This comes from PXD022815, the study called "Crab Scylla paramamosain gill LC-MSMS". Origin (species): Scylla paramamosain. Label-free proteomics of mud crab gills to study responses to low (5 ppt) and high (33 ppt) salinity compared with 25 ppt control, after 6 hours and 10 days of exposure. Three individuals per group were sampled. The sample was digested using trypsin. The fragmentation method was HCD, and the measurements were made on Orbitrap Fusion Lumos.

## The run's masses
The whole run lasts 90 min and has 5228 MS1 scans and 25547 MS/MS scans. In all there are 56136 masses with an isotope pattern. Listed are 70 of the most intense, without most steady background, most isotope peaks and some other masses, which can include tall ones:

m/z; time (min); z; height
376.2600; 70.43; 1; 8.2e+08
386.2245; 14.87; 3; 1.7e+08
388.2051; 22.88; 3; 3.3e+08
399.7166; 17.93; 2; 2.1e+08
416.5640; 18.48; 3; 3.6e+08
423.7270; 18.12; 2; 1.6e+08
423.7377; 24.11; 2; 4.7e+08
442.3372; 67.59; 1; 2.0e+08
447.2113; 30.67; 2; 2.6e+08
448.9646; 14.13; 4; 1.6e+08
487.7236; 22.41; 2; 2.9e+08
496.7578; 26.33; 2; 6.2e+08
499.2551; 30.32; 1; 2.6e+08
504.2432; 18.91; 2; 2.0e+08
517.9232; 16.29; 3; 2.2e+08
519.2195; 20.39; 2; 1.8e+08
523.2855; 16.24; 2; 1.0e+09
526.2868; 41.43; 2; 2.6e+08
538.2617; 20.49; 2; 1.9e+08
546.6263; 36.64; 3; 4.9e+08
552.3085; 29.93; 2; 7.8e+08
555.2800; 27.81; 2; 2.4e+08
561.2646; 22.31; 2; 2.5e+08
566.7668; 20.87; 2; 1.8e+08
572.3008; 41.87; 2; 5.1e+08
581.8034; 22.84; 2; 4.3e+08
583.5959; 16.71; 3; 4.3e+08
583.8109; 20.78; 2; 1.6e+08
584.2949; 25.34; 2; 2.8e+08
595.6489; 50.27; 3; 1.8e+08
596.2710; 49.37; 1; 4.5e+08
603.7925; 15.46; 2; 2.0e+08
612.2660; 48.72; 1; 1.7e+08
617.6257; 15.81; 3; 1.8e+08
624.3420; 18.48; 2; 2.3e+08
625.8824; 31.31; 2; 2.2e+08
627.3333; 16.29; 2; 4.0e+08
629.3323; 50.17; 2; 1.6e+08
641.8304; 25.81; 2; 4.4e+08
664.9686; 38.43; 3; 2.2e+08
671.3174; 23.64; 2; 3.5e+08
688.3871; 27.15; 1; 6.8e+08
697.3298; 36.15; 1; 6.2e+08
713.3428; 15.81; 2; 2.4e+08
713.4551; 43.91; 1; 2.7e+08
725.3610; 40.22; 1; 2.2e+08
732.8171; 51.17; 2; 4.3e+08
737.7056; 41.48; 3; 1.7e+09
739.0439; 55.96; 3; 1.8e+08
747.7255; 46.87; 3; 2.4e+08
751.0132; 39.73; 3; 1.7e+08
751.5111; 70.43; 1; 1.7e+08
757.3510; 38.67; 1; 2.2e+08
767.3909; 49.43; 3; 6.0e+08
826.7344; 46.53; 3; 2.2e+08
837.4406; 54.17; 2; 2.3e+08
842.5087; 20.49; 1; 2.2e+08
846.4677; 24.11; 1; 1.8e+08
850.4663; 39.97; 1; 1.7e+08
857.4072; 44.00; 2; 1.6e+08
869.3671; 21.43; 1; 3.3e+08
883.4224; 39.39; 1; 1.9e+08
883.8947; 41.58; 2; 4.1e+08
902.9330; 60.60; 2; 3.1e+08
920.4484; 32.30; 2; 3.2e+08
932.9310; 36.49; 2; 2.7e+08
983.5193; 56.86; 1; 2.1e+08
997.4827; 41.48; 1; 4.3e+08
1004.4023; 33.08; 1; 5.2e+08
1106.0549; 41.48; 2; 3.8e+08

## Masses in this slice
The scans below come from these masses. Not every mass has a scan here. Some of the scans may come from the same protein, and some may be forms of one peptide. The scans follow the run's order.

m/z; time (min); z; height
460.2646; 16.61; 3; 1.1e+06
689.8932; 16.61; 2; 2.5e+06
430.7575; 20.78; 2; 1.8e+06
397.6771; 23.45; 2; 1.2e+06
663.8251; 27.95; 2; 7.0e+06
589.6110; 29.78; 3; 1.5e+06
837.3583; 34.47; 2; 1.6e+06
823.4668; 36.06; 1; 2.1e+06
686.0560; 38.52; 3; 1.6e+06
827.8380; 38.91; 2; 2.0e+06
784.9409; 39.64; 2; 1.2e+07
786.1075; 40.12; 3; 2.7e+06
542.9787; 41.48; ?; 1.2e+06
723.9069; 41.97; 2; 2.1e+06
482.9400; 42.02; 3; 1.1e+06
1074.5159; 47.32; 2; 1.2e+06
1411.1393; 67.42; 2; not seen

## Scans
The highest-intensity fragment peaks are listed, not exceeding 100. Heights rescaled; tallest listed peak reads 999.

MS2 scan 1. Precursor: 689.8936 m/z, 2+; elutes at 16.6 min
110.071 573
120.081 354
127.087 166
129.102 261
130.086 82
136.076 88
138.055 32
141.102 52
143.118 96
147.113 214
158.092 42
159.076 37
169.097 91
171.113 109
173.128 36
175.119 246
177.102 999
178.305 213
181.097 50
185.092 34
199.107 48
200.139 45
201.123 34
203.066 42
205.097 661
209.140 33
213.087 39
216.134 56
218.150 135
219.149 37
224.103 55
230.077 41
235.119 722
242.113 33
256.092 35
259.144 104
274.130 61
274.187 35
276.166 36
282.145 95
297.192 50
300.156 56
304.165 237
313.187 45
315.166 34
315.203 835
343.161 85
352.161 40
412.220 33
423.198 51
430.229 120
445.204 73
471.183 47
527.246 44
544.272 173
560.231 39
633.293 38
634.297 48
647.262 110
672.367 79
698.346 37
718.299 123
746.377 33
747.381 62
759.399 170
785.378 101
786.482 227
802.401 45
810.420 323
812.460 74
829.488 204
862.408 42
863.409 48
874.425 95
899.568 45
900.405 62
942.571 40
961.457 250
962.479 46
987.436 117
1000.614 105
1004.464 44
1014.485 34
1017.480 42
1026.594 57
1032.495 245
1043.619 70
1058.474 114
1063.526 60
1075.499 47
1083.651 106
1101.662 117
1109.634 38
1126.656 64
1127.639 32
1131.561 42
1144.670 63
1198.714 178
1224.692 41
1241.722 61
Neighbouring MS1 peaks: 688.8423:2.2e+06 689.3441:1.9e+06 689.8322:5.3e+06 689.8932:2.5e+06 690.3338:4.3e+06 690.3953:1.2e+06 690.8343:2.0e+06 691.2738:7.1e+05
Match: HPTTLPSK(carb)TVVR (confidence 90%)
Assigned peaks: 175.119: y1, 274.187: y2, 829.488: y7, 942.571: y8, 1043.619: y9, 1144.670: y10, 1241.722: y11, 235.119: b2, 158.092: y1-NH3, 812.460: y7-NH3, 1026.594: y9-NH3, 1126.656: y10-H2O, 1127.639: y10-NH3, 1224.692: y11-NH3, 110.071: imm H

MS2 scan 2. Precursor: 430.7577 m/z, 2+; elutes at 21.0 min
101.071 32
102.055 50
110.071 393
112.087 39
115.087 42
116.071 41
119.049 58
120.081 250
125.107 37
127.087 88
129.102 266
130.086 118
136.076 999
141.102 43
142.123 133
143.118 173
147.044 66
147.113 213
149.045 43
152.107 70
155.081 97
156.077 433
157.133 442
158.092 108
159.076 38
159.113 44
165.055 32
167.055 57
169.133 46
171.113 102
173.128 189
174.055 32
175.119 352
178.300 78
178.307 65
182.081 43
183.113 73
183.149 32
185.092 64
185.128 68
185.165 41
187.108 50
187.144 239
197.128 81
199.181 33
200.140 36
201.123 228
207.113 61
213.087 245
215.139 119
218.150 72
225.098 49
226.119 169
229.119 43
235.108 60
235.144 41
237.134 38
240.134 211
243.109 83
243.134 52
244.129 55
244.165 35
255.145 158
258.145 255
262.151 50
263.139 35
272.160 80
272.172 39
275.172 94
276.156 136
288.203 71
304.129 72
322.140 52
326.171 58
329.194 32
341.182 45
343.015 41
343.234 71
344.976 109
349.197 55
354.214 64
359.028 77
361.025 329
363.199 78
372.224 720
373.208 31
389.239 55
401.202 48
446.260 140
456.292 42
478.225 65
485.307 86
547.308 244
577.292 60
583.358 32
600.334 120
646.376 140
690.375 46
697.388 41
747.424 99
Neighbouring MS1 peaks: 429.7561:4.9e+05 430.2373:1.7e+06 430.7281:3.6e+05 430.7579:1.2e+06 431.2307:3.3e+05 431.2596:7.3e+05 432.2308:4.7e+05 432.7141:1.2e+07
Match: LTVTGLEK (confidence 98%)
Assigned peaks: 147.113: y1, 276.156: y2, 389.239: y3, 446.260: y4, 547.308: y5, 646.376: y6, 747.424: y7, 215.139: b2, 129.102: y1-H2O, 130.086: y1-NH3, 258.145: y2-H2O, 197.128: b2-H2O, 187.144: a2, 102.055: imm E

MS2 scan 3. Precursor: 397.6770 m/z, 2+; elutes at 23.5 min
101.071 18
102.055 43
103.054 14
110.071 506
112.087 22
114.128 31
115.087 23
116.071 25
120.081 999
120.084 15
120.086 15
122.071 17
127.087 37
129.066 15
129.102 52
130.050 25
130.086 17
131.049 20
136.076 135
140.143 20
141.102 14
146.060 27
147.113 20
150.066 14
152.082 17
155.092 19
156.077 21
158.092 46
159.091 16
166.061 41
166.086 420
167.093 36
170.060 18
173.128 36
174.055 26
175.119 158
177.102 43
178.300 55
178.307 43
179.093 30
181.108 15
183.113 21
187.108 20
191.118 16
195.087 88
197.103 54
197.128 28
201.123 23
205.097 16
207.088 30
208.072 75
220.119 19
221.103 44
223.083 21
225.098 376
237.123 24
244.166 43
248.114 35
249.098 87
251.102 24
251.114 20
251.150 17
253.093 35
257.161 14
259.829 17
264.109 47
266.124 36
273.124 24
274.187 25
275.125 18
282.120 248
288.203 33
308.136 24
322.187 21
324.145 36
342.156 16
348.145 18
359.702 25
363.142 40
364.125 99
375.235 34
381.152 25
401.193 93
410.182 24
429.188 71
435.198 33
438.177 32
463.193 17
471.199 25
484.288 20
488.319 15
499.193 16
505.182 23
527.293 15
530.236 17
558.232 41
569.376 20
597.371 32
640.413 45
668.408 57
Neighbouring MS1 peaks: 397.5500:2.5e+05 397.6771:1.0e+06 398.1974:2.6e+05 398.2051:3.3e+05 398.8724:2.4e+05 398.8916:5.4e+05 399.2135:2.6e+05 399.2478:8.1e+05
Match: SHGFEAF (confidence 90%)
Assigned peaks: 166.086: y1, 237.123: y2, 225.098: b2, 282.120: b3, 429.188: b4, 558.232: b5, 207.088: b2-H2O, 264.109: b3-H2O, 197.103: a2, 401.193: a4, 530.236: a5, 167.093: int. HG-CO, 177.102: int. GF-CO, 195.087: int. HG, 205.097: int. GF, 342.156: int. HGF, 471.199: int. HGFE, 102.055: imm E, 110.071: imm H, 120.081: imm F

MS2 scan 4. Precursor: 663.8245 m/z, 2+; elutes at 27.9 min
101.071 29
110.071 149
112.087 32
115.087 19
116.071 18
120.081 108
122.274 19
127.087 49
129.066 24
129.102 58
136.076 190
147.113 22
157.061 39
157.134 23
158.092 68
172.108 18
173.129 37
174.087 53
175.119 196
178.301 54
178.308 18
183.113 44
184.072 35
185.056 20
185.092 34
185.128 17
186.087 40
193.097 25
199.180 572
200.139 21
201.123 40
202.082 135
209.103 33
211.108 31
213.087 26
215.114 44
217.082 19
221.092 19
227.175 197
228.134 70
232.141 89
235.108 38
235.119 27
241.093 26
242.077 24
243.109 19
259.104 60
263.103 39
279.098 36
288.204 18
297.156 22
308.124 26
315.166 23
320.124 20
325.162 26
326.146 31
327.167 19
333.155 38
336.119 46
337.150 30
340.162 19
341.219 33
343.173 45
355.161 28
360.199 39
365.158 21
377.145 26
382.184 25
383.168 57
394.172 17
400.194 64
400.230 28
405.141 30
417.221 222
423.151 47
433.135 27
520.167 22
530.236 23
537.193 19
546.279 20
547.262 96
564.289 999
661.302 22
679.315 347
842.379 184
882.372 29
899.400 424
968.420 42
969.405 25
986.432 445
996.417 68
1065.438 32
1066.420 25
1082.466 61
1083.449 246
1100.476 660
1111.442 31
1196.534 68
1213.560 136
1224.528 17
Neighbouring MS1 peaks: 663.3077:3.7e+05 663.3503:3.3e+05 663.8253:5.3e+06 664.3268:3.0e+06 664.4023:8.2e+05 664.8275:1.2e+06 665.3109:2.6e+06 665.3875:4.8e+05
Match: ILNSGYDFGQGR (confidence 99%)
Assigned peaks: 175.119: y1, 232.141: y2, 360.199: y3, 417.221: y4, 564.289: y5, 679.315: y6, 340.162: y6(2+), 842.379: y7, 899.400: y8, 986.432: y9, 1100.476: y10, 1213.560: y11, 227.175: b2, 341.219: b3, 158.092: y1-NH3, 215.114: y2-NH3, 343.173: y3-NH3, 400.194: y4-NH3, 547.262: y5-NH3, 661.302: y6-H2O, 882.372: y8-NH3, 968.420: y9-H2O, 969.405: y9-NH3, 1082.466: y10-H2O, 1083.449: y10-NH3, 1196.534: y11-NH3, 199.180: a2, 174.087: int. NS-CO, 184.072: int. NS-H2O, 186.087: int. GQ, 193.097: int. GY-CO, 200.139: int. LN-CO, 202.082: int. NS, 221.092: int. GY, 228.134: int. LN, 235.108: int. DF-CO, 241.093: int. NSG-H2O, 243.109: int. GQG, 259.104: int. NSG, 263.103: int. DF, 279.098: int. YD, 297.156: int. LNS-H2O, 308.124: int. SGY, 315.166: int. LNS, 320.124: int. DFG, 333.155: int. FGQ, 336.119: int. GYD, 423.151: int. SGYD, 101.071: imm Q, 112.087: imm R-NH3, 120.081: imm F, 136.076: imm Y

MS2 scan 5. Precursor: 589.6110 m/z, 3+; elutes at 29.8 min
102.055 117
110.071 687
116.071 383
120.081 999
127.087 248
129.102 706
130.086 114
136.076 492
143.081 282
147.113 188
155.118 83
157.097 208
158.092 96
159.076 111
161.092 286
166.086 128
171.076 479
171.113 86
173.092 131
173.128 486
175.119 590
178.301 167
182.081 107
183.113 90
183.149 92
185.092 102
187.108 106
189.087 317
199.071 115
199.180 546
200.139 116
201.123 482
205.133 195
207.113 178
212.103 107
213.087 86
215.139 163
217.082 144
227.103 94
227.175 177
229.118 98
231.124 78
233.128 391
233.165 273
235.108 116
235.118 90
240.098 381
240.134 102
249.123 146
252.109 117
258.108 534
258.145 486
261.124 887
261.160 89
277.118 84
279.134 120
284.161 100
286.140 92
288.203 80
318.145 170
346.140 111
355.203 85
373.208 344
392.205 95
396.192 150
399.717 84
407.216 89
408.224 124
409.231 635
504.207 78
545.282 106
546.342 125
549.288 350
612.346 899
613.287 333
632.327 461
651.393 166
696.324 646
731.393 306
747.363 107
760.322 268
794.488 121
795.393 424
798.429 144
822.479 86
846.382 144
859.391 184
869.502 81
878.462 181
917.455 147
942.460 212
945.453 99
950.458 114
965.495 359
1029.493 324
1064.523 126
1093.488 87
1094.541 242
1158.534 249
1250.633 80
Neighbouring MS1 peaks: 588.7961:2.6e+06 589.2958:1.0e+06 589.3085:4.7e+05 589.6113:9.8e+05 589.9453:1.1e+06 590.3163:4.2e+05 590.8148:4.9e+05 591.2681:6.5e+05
Match: STSLGVESFVM(ox)GM(ox)PHR (confidence 98%)
Assigned peaks: 175.119: y1, 409.231: y3, 613.287: y5, 760.322: y6, 859.391: y7, 1093.488: y9, 189.087: b2, 158.092: y1-NH3, 392.205: y3-NH3, 549.288: y5-CH4SO, 696.324: y6-CH4SO, 795.393: y7-CH4SO, 942.460: y8-CH4SO, 1029.493: y9-CH4SO, 1158.534: y10-CH4SO, 171.076: b2-H2O, 258.108: b3-H2O, 161.092: a2, 240.134: int. SLG-H2O, 258.145: int. SLG, 286.140: int. GVE, 102.055: imm E, 110.071: imm H, 120.081: imm F

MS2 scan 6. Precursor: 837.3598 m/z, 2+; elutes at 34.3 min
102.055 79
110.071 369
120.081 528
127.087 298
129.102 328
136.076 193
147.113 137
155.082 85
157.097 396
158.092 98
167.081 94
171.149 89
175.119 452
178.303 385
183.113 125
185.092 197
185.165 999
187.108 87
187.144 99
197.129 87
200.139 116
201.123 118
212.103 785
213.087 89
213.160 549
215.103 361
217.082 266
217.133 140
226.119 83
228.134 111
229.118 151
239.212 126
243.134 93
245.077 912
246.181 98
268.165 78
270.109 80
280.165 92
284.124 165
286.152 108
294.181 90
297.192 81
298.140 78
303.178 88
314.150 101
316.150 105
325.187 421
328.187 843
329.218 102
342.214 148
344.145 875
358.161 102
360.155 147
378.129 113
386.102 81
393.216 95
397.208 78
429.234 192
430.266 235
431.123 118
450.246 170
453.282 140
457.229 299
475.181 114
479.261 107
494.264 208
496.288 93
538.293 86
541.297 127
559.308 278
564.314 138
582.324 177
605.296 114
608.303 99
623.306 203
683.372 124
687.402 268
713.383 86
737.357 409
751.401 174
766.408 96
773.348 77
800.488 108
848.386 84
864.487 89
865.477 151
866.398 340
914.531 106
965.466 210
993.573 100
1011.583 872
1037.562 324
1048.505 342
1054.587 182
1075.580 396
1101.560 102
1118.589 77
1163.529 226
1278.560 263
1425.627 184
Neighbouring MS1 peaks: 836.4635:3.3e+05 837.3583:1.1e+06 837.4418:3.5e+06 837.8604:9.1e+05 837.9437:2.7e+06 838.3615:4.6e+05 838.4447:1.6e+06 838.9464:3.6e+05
Match: SPFDDM(ox)VEGTEFQR (confidence 99%)
Assigned peaks: 175.119: y1, 303.178: y2, 450.246: y3, 737.357: y6, 866.398: y7, 965.466: y8, 185.092: b2, 158.092: y1-NH3, 286.152: y2-NH3, 848.386: y7-H2O, 1048.505: y9-CH4SO, 1163.529: y10-CH4SO, 1278.560: y11-CH4SO, 1425.627: y12-CH4SO, 167.081: b2-H2O, 314.150: b3-H2O, 157.097: a2, 102.055: imm E, 120.081: imm F

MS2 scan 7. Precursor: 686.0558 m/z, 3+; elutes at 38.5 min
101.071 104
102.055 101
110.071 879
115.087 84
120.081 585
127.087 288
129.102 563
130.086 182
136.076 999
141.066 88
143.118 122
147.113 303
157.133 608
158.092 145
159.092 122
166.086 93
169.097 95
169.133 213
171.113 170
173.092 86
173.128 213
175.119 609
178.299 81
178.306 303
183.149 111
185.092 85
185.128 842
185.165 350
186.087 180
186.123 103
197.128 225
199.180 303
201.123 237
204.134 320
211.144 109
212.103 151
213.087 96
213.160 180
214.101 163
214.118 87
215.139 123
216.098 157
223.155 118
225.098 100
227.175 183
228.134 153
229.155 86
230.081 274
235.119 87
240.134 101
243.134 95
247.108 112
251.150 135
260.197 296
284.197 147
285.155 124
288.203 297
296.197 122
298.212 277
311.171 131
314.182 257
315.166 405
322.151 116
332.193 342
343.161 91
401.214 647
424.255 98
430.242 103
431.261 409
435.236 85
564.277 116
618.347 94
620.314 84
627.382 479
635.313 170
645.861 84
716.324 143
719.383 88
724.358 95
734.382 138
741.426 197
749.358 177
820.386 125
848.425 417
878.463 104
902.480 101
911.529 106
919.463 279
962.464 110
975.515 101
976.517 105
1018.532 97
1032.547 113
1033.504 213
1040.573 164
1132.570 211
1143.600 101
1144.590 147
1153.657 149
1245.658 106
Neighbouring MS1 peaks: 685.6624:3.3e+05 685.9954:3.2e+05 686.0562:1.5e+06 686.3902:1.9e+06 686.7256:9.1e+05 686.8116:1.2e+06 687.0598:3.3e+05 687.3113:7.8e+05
Match: LAIVANPSHLEAVNPVVQGK (confidence 99%)
Assigned peaks: 147.113: y1, 204.134: y2, 332.193: y3, 431.261: y4, 627.382: y6, 741.426: y7, 911.529: y9, 1040.573: y10, 1153.657: y11, 645.861: y12(2+), 185.128: b2, 298.212: b3, 129.102: y1-H2O, 130.086: y1-NH3, 186.123: y2-H2O, 314.182: y3-H2O, 315.166: y3-NH3, 157.133: a2, 284.197: int. AIV, 285.155: int. VAN, 296.197: int. PVV, 311.171: int. VNP, 322.151: int. PSH, 424.255: int. PVVQ, 435.236: int. PSHL, 564.277: int. PSHLE, 635.313: int. PSHLEA, 101.071: imm Q, 102.055: imm E, 110.071: imm H

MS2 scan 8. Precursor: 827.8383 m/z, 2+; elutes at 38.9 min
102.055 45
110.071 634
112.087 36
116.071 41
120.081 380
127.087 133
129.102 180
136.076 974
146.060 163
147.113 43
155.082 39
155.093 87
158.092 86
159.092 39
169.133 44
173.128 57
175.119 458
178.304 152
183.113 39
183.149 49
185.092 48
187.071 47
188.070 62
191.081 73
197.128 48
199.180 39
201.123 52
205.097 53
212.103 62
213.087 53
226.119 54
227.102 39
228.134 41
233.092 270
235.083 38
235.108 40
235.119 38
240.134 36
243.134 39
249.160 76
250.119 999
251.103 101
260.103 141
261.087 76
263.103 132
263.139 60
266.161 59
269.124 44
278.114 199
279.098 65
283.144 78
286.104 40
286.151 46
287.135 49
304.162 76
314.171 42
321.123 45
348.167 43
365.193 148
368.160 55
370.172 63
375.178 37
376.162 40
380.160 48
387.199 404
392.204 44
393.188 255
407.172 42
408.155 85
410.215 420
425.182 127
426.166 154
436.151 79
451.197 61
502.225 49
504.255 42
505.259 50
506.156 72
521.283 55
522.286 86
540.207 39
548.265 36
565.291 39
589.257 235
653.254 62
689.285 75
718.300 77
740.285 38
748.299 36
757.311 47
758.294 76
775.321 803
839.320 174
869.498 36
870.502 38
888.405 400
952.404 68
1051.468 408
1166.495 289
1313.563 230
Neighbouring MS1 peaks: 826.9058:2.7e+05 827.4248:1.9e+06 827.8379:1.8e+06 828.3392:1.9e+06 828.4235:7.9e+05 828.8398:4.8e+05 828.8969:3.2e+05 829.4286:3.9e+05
Match: NYFDYIGESDM(ox)ER (confidence 99%)
Assigned peaks: 175.119: y1, 304.162: y2, 451.197: y3, 653.254: y5, 839.320: y7, 952.404: y8, 689.285: y11(2+), 278.114: b2, 425.182: b3, 540.207: b4, 158.092: y1-NH3, 286.151: y2-H2O, 287.135: y2-NH3, 387.199: y3-CH4SO, 502.225: y4-CH4SO, 589.257: y5-CH4SO, 718.300: y6-CH4SO, 775.321: y7-CH4SO, 888.405: y8-CH4SO, 1051.468: y9-CH4SO, 1166.495: y10-CH4SO, 1313.563: y11-CH4SO, 260.103: b2-H2O, 261.087: b2-NH3, 407.172: b3-H2O, 408.155: b3-NH3, 250.119: a2, 426.166: int. YFD, 102.055: imm E, 112.087: imm R-NH3, 120.081: imm F, 136.076: imm Y

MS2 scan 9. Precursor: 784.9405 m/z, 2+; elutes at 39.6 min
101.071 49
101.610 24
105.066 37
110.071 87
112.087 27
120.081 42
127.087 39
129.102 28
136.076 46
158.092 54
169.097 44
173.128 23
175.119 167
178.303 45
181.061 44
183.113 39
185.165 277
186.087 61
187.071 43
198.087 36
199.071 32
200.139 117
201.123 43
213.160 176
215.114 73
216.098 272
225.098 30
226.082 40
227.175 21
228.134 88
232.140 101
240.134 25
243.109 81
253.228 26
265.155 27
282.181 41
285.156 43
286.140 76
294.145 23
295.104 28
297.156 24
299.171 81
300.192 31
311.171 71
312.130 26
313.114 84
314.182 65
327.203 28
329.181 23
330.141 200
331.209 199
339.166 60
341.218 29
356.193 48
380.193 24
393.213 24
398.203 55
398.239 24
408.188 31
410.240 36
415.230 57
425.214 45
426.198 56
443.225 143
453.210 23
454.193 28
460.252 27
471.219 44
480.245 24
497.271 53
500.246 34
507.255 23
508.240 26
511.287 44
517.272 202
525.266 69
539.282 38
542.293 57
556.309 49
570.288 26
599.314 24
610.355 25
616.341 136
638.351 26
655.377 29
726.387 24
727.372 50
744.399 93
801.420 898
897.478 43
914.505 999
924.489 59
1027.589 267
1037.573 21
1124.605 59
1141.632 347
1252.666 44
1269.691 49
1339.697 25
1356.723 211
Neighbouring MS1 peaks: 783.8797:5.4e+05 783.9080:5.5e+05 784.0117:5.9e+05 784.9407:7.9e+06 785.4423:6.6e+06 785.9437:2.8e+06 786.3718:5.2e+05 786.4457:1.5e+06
Match: VLSQNIIGQVGEVGR (confidence 99%)
Assigned peaks: 175.119: y1, 232.140: y2, 331.209: y3, 460.252: y4, 517.272: y5, 616.341: y6, 744.399: y7, 801.420: y8, 914.505: y9, 1027.589: y10, 1141.632: y11, 1269.691: y12, 1356.723: y13, 213.160: b2, 300.192: b3, 542.293: b5, 655.377: b6, 158.092: y1-NH3, 215.114: y2-NH3, 314.182: y3-NH3, 443.225: y4-NH3, 500.246: y5-NH3, 599.314: y6-NH3, 726.387: y7-H2O, 727.372: y7-NH3, 897.478: y9-NH3, 1124.605: y11-NH3, 1252.666: y12-NH3, 1339.697: y13-NH3, 282.181: b3-H2O, 410.240: b4-H2O, 525.266: b5-NH3, 638.351: b6-NH3, 185.165: a2, 173.128: int. LS-CO, 183.113: int. LS-H2O, 186.087: int. GQ, 187.071: int. GE, 198.087: int. SQ-H2O, 200.139: int. NI-CO, 201.123: int. LS, 216.098: int. SQ, 227.175: int. II, 228.134: int. NI, 243.109: int. QN, 285.156: int. GQV, 286.140: int. VGE, 299.171: int. IGQ, 311.171: int. LSQ-H2O, 312.130: int. SQN-H2O, 329.181: int. LSQ, 330.141: int. SQN, 341.218: int. NII, 356.193: int. QNI, 398.239: int. NIIG, 101.071: imm Q, 112.087: imm R-NH3

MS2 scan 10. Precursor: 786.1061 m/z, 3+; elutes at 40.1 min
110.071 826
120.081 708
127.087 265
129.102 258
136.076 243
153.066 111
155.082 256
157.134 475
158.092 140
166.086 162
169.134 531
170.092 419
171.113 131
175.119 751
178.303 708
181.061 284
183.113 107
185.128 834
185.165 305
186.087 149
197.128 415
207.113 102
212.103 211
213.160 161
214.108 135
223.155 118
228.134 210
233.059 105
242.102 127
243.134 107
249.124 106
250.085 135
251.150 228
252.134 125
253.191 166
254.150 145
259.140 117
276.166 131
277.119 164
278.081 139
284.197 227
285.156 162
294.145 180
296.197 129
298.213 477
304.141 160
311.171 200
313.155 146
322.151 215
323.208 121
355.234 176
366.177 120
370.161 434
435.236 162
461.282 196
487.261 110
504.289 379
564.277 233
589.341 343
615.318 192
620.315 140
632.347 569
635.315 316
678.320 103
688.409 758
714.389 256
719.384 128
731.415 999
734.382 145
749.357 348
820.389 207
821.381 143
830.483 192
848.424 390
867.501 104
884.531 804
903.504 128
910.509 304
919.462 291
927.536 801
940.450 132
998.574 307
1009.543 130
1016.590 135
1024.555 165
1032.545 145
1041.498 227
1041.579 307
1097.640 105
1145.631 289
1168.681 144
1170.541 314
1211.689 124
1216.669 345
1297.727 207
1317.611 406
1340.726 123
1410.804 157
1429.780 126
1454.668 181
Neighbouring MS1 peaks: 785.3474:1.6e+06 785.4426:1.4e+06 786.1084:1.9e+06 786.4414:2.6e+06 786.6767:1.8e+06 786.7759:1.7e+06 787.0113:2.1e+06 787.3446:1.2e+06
Against scan 7, the neutral mass is about 300.15 Da heavier. Shared peaks include that scan's b2 and b3. Moved by the same mass: that scan's y2 to 504.289 (y4 here), y3 to 632.347 (y5 here), y4 to 731.415 (y6 here), y6 to 927.536 (y8 here), y7 to 1041.579 (y9 here).
Match: LAIVANPSHLEAVNPVVQGK(carb)TR (confidence 90%)
Assigned peaks: 175.119: y1, 276.166: y2, 504.289: y4, 632.347: y5, 731.415: y6, 830.483: y7, 927.536: y8, 1041.579: y9, 1211.689: y11, 1340.726: y12, 185.128: b2, 298.213: b3, 903.504: b9, 1016.590: b10, 1145.631: b11, 1216.669: b12, 1429.780: b14, 158.092: y1-NH3, 259.140: y2-NH3, 487.261: y4-NH3, 615.318: y5-NH3, 714.389: y6-NH3, 910.509: y8-NH3, 1024.555: y9-NH3, 998.574: b10-H2O, 1297.727: b13-H2O, 157.134: a2, 284.197: int. AIV, 285.156: int. VAN, 296.197: int. PVV, 304.141: int. PSH-H2O, 311.171: int. VNP, 322.151: int. PSH, 355.234: int. AIVA, 435.236: int. PSHL, 564.277: int. PSHLE, 635.315: int. PSHLEA, 110.071: imm H

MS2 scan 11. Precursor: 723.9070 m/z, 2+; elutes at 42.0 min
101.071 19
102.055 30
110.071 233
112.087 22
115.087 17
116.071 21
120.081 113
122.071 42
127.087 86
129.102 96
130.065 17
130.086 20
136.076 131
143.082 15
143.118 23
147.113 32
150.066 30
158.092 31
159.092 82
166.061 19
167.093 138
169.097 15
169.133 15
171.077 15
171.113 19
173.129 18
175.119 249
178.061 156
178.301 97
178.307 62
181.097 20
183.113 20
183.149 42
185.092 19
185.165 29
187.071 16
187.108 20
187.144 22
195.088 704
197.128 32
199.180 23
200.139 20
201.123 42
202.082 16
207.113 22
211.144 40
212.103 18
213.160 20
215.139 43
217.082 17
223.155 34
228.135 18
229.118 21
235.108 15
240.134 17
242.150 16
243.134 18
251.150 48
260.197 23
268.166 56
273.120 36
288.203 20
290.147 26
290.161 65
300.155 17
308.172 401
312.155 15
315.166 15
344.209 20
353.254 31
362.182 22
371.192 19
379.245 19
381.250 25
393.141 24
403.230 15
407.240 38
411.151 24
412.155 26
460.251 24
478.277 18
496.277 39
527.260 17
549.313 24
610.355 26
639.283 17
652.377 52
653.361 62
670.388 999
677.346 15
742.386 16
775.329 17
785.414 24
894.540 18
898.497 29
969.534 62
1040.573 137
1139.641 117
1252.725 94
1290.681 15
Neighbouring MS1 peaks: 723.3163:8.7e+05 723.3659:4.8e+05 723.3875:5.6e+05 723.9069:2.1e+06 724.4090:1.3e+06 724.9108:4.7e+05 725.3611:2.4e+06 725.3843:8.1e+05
Match: GHLVAALDPLGIDR (confidence 99%)
Assigned peaks: 175.119: y1, 290.147: y2, 403.230: y3, 460.251: y4, 670.388: y6, 785.414: y7, 898.497: y8, 969.534: y9, 1040.573: y10, 1139.641: y11, 1252.725: y12, 195.088: b2, 308.172: b3, 407.240: b4, 478.277: b5, 549.313: b6, 158.092: y1-NH3, 273.120: y2-NH3, 652.377: y6-H2O, 653.361: y6-NH3, 290.161: b3-H2O, 167.093: a2, 379.245: a4, 115.087: int. AA-CO, 143.082: int. AA, 143.118: int. VA-CO, 171.113: int. VA, 183.149: int. PL-CO, 185.165: int. LV-CO, 201.123: int. LD-CO, 211.144: int. PL, 213.160: int. LV, 223.155: int. HL-CO, 229.118: int. LD, 242.150: int. VAA, 251.150: int. HL, 268.166: int. PLG, 300.155: int. ALD, 371.192: int. AALD, 381.250: int. PLGI, 496.277: int. PLGID, 110.071: imm H, 112.087: imm R-NH3

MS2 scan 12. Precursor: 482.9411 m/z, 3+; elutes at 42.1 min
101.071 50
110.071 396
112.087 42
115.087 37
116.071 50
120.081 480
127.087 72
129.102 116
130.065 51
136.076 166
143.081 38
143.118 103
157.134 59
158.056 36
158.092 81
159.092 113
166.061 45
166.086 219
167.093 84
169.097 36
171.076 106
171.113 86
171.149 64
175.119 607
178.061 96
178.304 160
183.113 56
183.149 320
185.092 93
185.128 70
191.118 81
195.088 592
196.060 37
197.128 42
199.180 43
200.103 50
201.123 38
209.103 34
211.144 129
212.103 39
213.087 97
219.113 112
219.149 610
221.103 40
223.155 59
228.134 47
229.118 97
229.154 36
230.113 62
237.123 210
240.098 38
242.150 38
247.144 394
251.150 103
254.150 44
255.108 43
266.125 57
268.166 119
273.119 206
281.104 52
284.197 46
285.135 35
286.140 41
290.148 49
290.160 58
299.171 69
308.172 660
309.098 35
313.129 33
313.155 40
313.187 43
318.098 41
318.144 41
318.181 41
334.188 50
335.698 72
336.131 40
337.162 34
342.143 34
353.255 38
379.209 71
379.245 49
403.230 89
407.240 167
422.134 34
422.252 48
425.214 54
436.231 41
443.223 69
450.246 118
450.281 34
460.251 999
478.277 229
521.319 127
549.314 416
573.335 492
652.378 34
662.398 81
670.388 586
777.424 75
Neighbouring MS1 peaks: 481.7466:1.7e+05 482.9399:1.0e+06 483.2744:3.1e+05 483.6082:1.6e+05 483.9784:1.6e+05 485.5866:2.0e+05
Same neutral mass as scan 11, at another charge and at about the same time. The peaks in common include that scan's b4, b5, b6, y1, y2, y3, y4 and y6.
Match: GHLVAALDPLGIDR (confidence 99%)
Assigned peaks: 175.119: y1, 290.148: y2, 403.230: y3, 460.251: y4, 573.335: y5, 670.388: y6, 335.698: y6(2+), 195.088: b2, 308.172: b3, 407.240: b4, 478.277: b5, 549.314: b6, 662.398: b7, 777.424: b8, 158.092: y1-NH3, 273.119: y2-NH3, 443.223: y4-NH3, 652.378: y6-H2O, 290.160: b3-H2O, 167.093: a2, 379.245: a4, 450.281: a5, 521.319: a6, 115.087: int. AA-CO, 143.081: int. AA, 143.118: int. VA-CO, 157.134: int. AL-CO, 171.113: int. VA, 183.149: int. PL-CO, 185.092: int. DP-CO, 185.128: int. AL, 201.123: int. LD-CO, 211.144: int. PL, 213.087: int. DP, 223.155: int. HL-CO, 229.118: int. LD, 242.150: int. VAA, 251.150: int. HL, 268.166: int. PLG, 284.197: int. LVA, 286.140: int. GID, 110.071: imm H, 112.087: imm R-NH3

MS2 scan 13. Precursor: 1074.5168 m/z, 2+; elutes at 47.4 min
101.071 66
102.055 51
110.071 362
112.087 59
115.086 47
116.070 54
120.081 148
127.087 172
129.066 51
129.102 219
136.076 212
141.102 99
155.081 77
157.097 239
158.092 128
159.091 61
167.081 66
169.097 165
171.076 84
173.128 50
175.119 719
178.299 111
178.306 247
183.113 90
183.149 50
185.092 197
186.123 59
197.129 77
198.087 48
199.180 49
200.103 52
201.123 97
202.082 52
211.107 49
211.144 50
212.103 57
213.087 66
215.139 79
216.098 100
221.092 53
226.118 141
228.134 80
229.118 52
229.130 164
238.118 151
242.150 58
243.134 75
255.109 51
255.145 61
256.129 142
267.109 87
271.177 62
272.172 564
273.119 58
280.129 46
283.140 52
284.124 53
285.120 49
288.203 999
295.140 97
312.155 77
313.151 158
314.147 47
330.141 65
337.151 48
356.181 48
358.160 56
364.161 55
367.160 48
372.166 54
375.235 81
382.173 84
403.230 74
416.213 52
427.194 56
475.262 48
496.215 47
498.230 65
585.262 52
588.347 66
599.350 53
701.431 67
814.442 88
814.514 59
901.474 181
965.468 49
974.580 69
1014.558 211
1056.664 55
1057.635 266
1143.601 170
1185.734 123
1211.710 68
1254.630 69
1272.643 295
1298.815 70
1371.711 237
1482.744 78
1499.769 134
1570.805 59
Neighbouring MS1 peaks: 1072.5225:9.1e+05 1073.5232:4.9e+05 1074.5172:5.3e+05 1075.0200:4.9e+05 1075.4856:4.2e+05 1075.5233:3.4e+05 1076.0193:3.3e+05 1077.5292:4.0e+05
Match: SPAGSNAQVEELSSQLM(ox)DLR (confidence 90%)
Assigned peaks: 175.119: y1, 288.203: y2, 403.230: y3, 965.468: y8, 185.092: b2, 256.129: b3, 313.151: b4, 585.262: b7, 158.092: y1-NH3, 271.177: y2-NH3, 599.350: y5-CH4SO, 814.442: y7-CH4SO, 901.474: y8-CH4SO, 1014.558: y9-CH4SO, 1143.601: y10-CH4SO, 1272.643: y11-CH4SO, 1371.711: y12-CH4SO, 1499.769: y13-CH4SO, 1570.805: y14-CH4SO, 167.081: b2-H2O, 238.118: b3-H2O, 295.140: b4-H2O, 382.173: b5-H2O, 496.215: b6-H2O, 157.097: a2, 228.134: a3, 198.087: int. AGS-H2O, 216.098: int. AGS, 226.118: int. PAG, 255.109: int. SNA-H2O, 273.119: int. SNA, 314.147: int. NAQ, 330.141: int. AGSN, 358.160: int. VEE, 416.213: int. LSSQ, 427.194: int. PAGSN, 498.230: int. PAGSNA, 101.071: imm Q, 102.055: imm E, 112.087: imm R-NH3

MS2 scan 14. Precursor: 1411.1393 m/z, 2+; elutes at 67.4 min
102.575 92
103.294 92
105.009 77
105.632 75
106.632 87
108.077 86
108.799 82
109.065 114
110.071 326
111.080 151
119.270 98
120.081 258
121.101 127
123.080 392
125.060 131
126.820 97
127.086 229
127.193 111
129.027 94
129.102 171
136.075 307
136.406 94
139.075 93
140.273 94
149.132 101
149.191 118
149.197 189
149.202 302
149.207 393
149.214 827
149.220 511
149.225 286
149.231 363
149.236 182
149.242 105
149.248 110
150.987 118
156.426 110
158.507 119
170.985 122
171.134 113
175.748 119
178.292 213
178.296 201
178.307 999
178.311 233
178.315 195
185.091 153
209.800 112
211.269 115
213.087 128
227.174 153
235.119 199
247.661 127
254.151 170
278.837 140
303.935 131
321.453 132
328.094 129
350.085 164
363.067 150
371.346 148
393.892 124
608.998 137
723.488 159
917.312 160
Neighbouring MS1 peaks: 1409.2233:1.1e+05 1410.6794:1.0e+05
Match: no reliable match

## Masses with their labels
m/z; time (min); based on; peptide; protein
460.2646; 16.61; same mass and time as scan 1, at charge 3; HPTTLPSK(carb)TVVR; 2-oxoglutarate dehydrogenase complex component E1 (A0AAW0UVU4)
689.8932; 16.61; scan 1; HPTTLPSK(carb)TVVR; 2-oxoglutarate dehydrogenase complex component E1 (A0AAW0UVU4)
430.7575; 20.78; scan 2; LTVTGLEK; Microtubule-associated protein RP/EB family member 1 (A0AAW0V705)
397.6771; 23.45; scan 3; SHGFEAF; 2-oxoglutarate dehydrogenase complex component E1 (A0AAW0UVU4)
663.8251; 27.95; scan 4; ILNSGYDFGQGR; ATP synthase subunit gamma (A0AAW0T0H7)
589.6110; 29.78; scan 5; STSLGVESFVM(ox)GM(ox)PHR; 2-oxoglutarate dehydrogenase complex component E1 (A0AAW0UVU4)
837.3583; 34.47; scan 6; SPFDDM(ox)VEGTEFQR; 2-oxoglutarate dehydrogenase complex component E1 (A0AAW0UVU4)
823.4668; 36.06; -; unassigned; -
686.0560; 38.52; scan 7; LAIVANPSHLEAVNPVVQGK; 2-oxoglutarate dehydrogenase complex component E1 (A0AAW0UVU4)
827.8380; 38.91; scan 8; NYFDYIGESDM(ox)ER; 2-oxoglutarate dehydrogenase complex component E1 (A0AAW0UVU4)
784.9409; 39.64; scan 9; VLSQNIIGQVGEVGR; ATP synthase subunit gamma (A0AAW0T0H7)
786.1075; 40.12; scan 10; LAIVANPSHLEAVNPVVQGK(carb)TR; 2-oxoglutarate dehydrogenase complex component E1 (A0AAW0UVU4)
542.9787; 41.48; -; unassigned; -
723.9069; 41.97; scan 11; GHLVAALDPLGIDR; 2-oxoglutarate dehydrogenase complex component E1 (A0AAW0UVU4)
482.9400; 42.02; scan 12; GHLVAALDPLGIDR; 2-oxoglutarate dehydrogenase complex component E1 (A0AAW0UVU4)
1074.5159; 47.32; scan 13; SPAGSNAQVEELSSQLM(ox)DLR; Microtubule-associated protein RP/EB family member 1 (A0AAW0V705)
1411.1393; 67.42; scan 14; unassigned; -

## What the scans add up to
- Scans 1, 3, 5, 6, 7, 8, 10, 11 and 12: 8 peptides of 2-oxoglutarate dehydrogenase complex component E1 (O3P69_000035, A0AAW0UVU4). These scans cover residues 148-161, 168-192, 269-275, 305-320, 375-396 and 875-888 of its 1021 residues.
- Scans 2 and 13: 2 peptides of Microtubule-associated protein RP/EB family member 1 (O3P69_002123, A0AAW0V705). These scans cover residues 181-208 of its 288 residues.
- Scans 4 and 9: 2 peptides of ATP synthase subunit gamma (O3P69_007972, A0AAW0T0H7). These scans cover residues 136-150 and 165-176 of its 289 residues.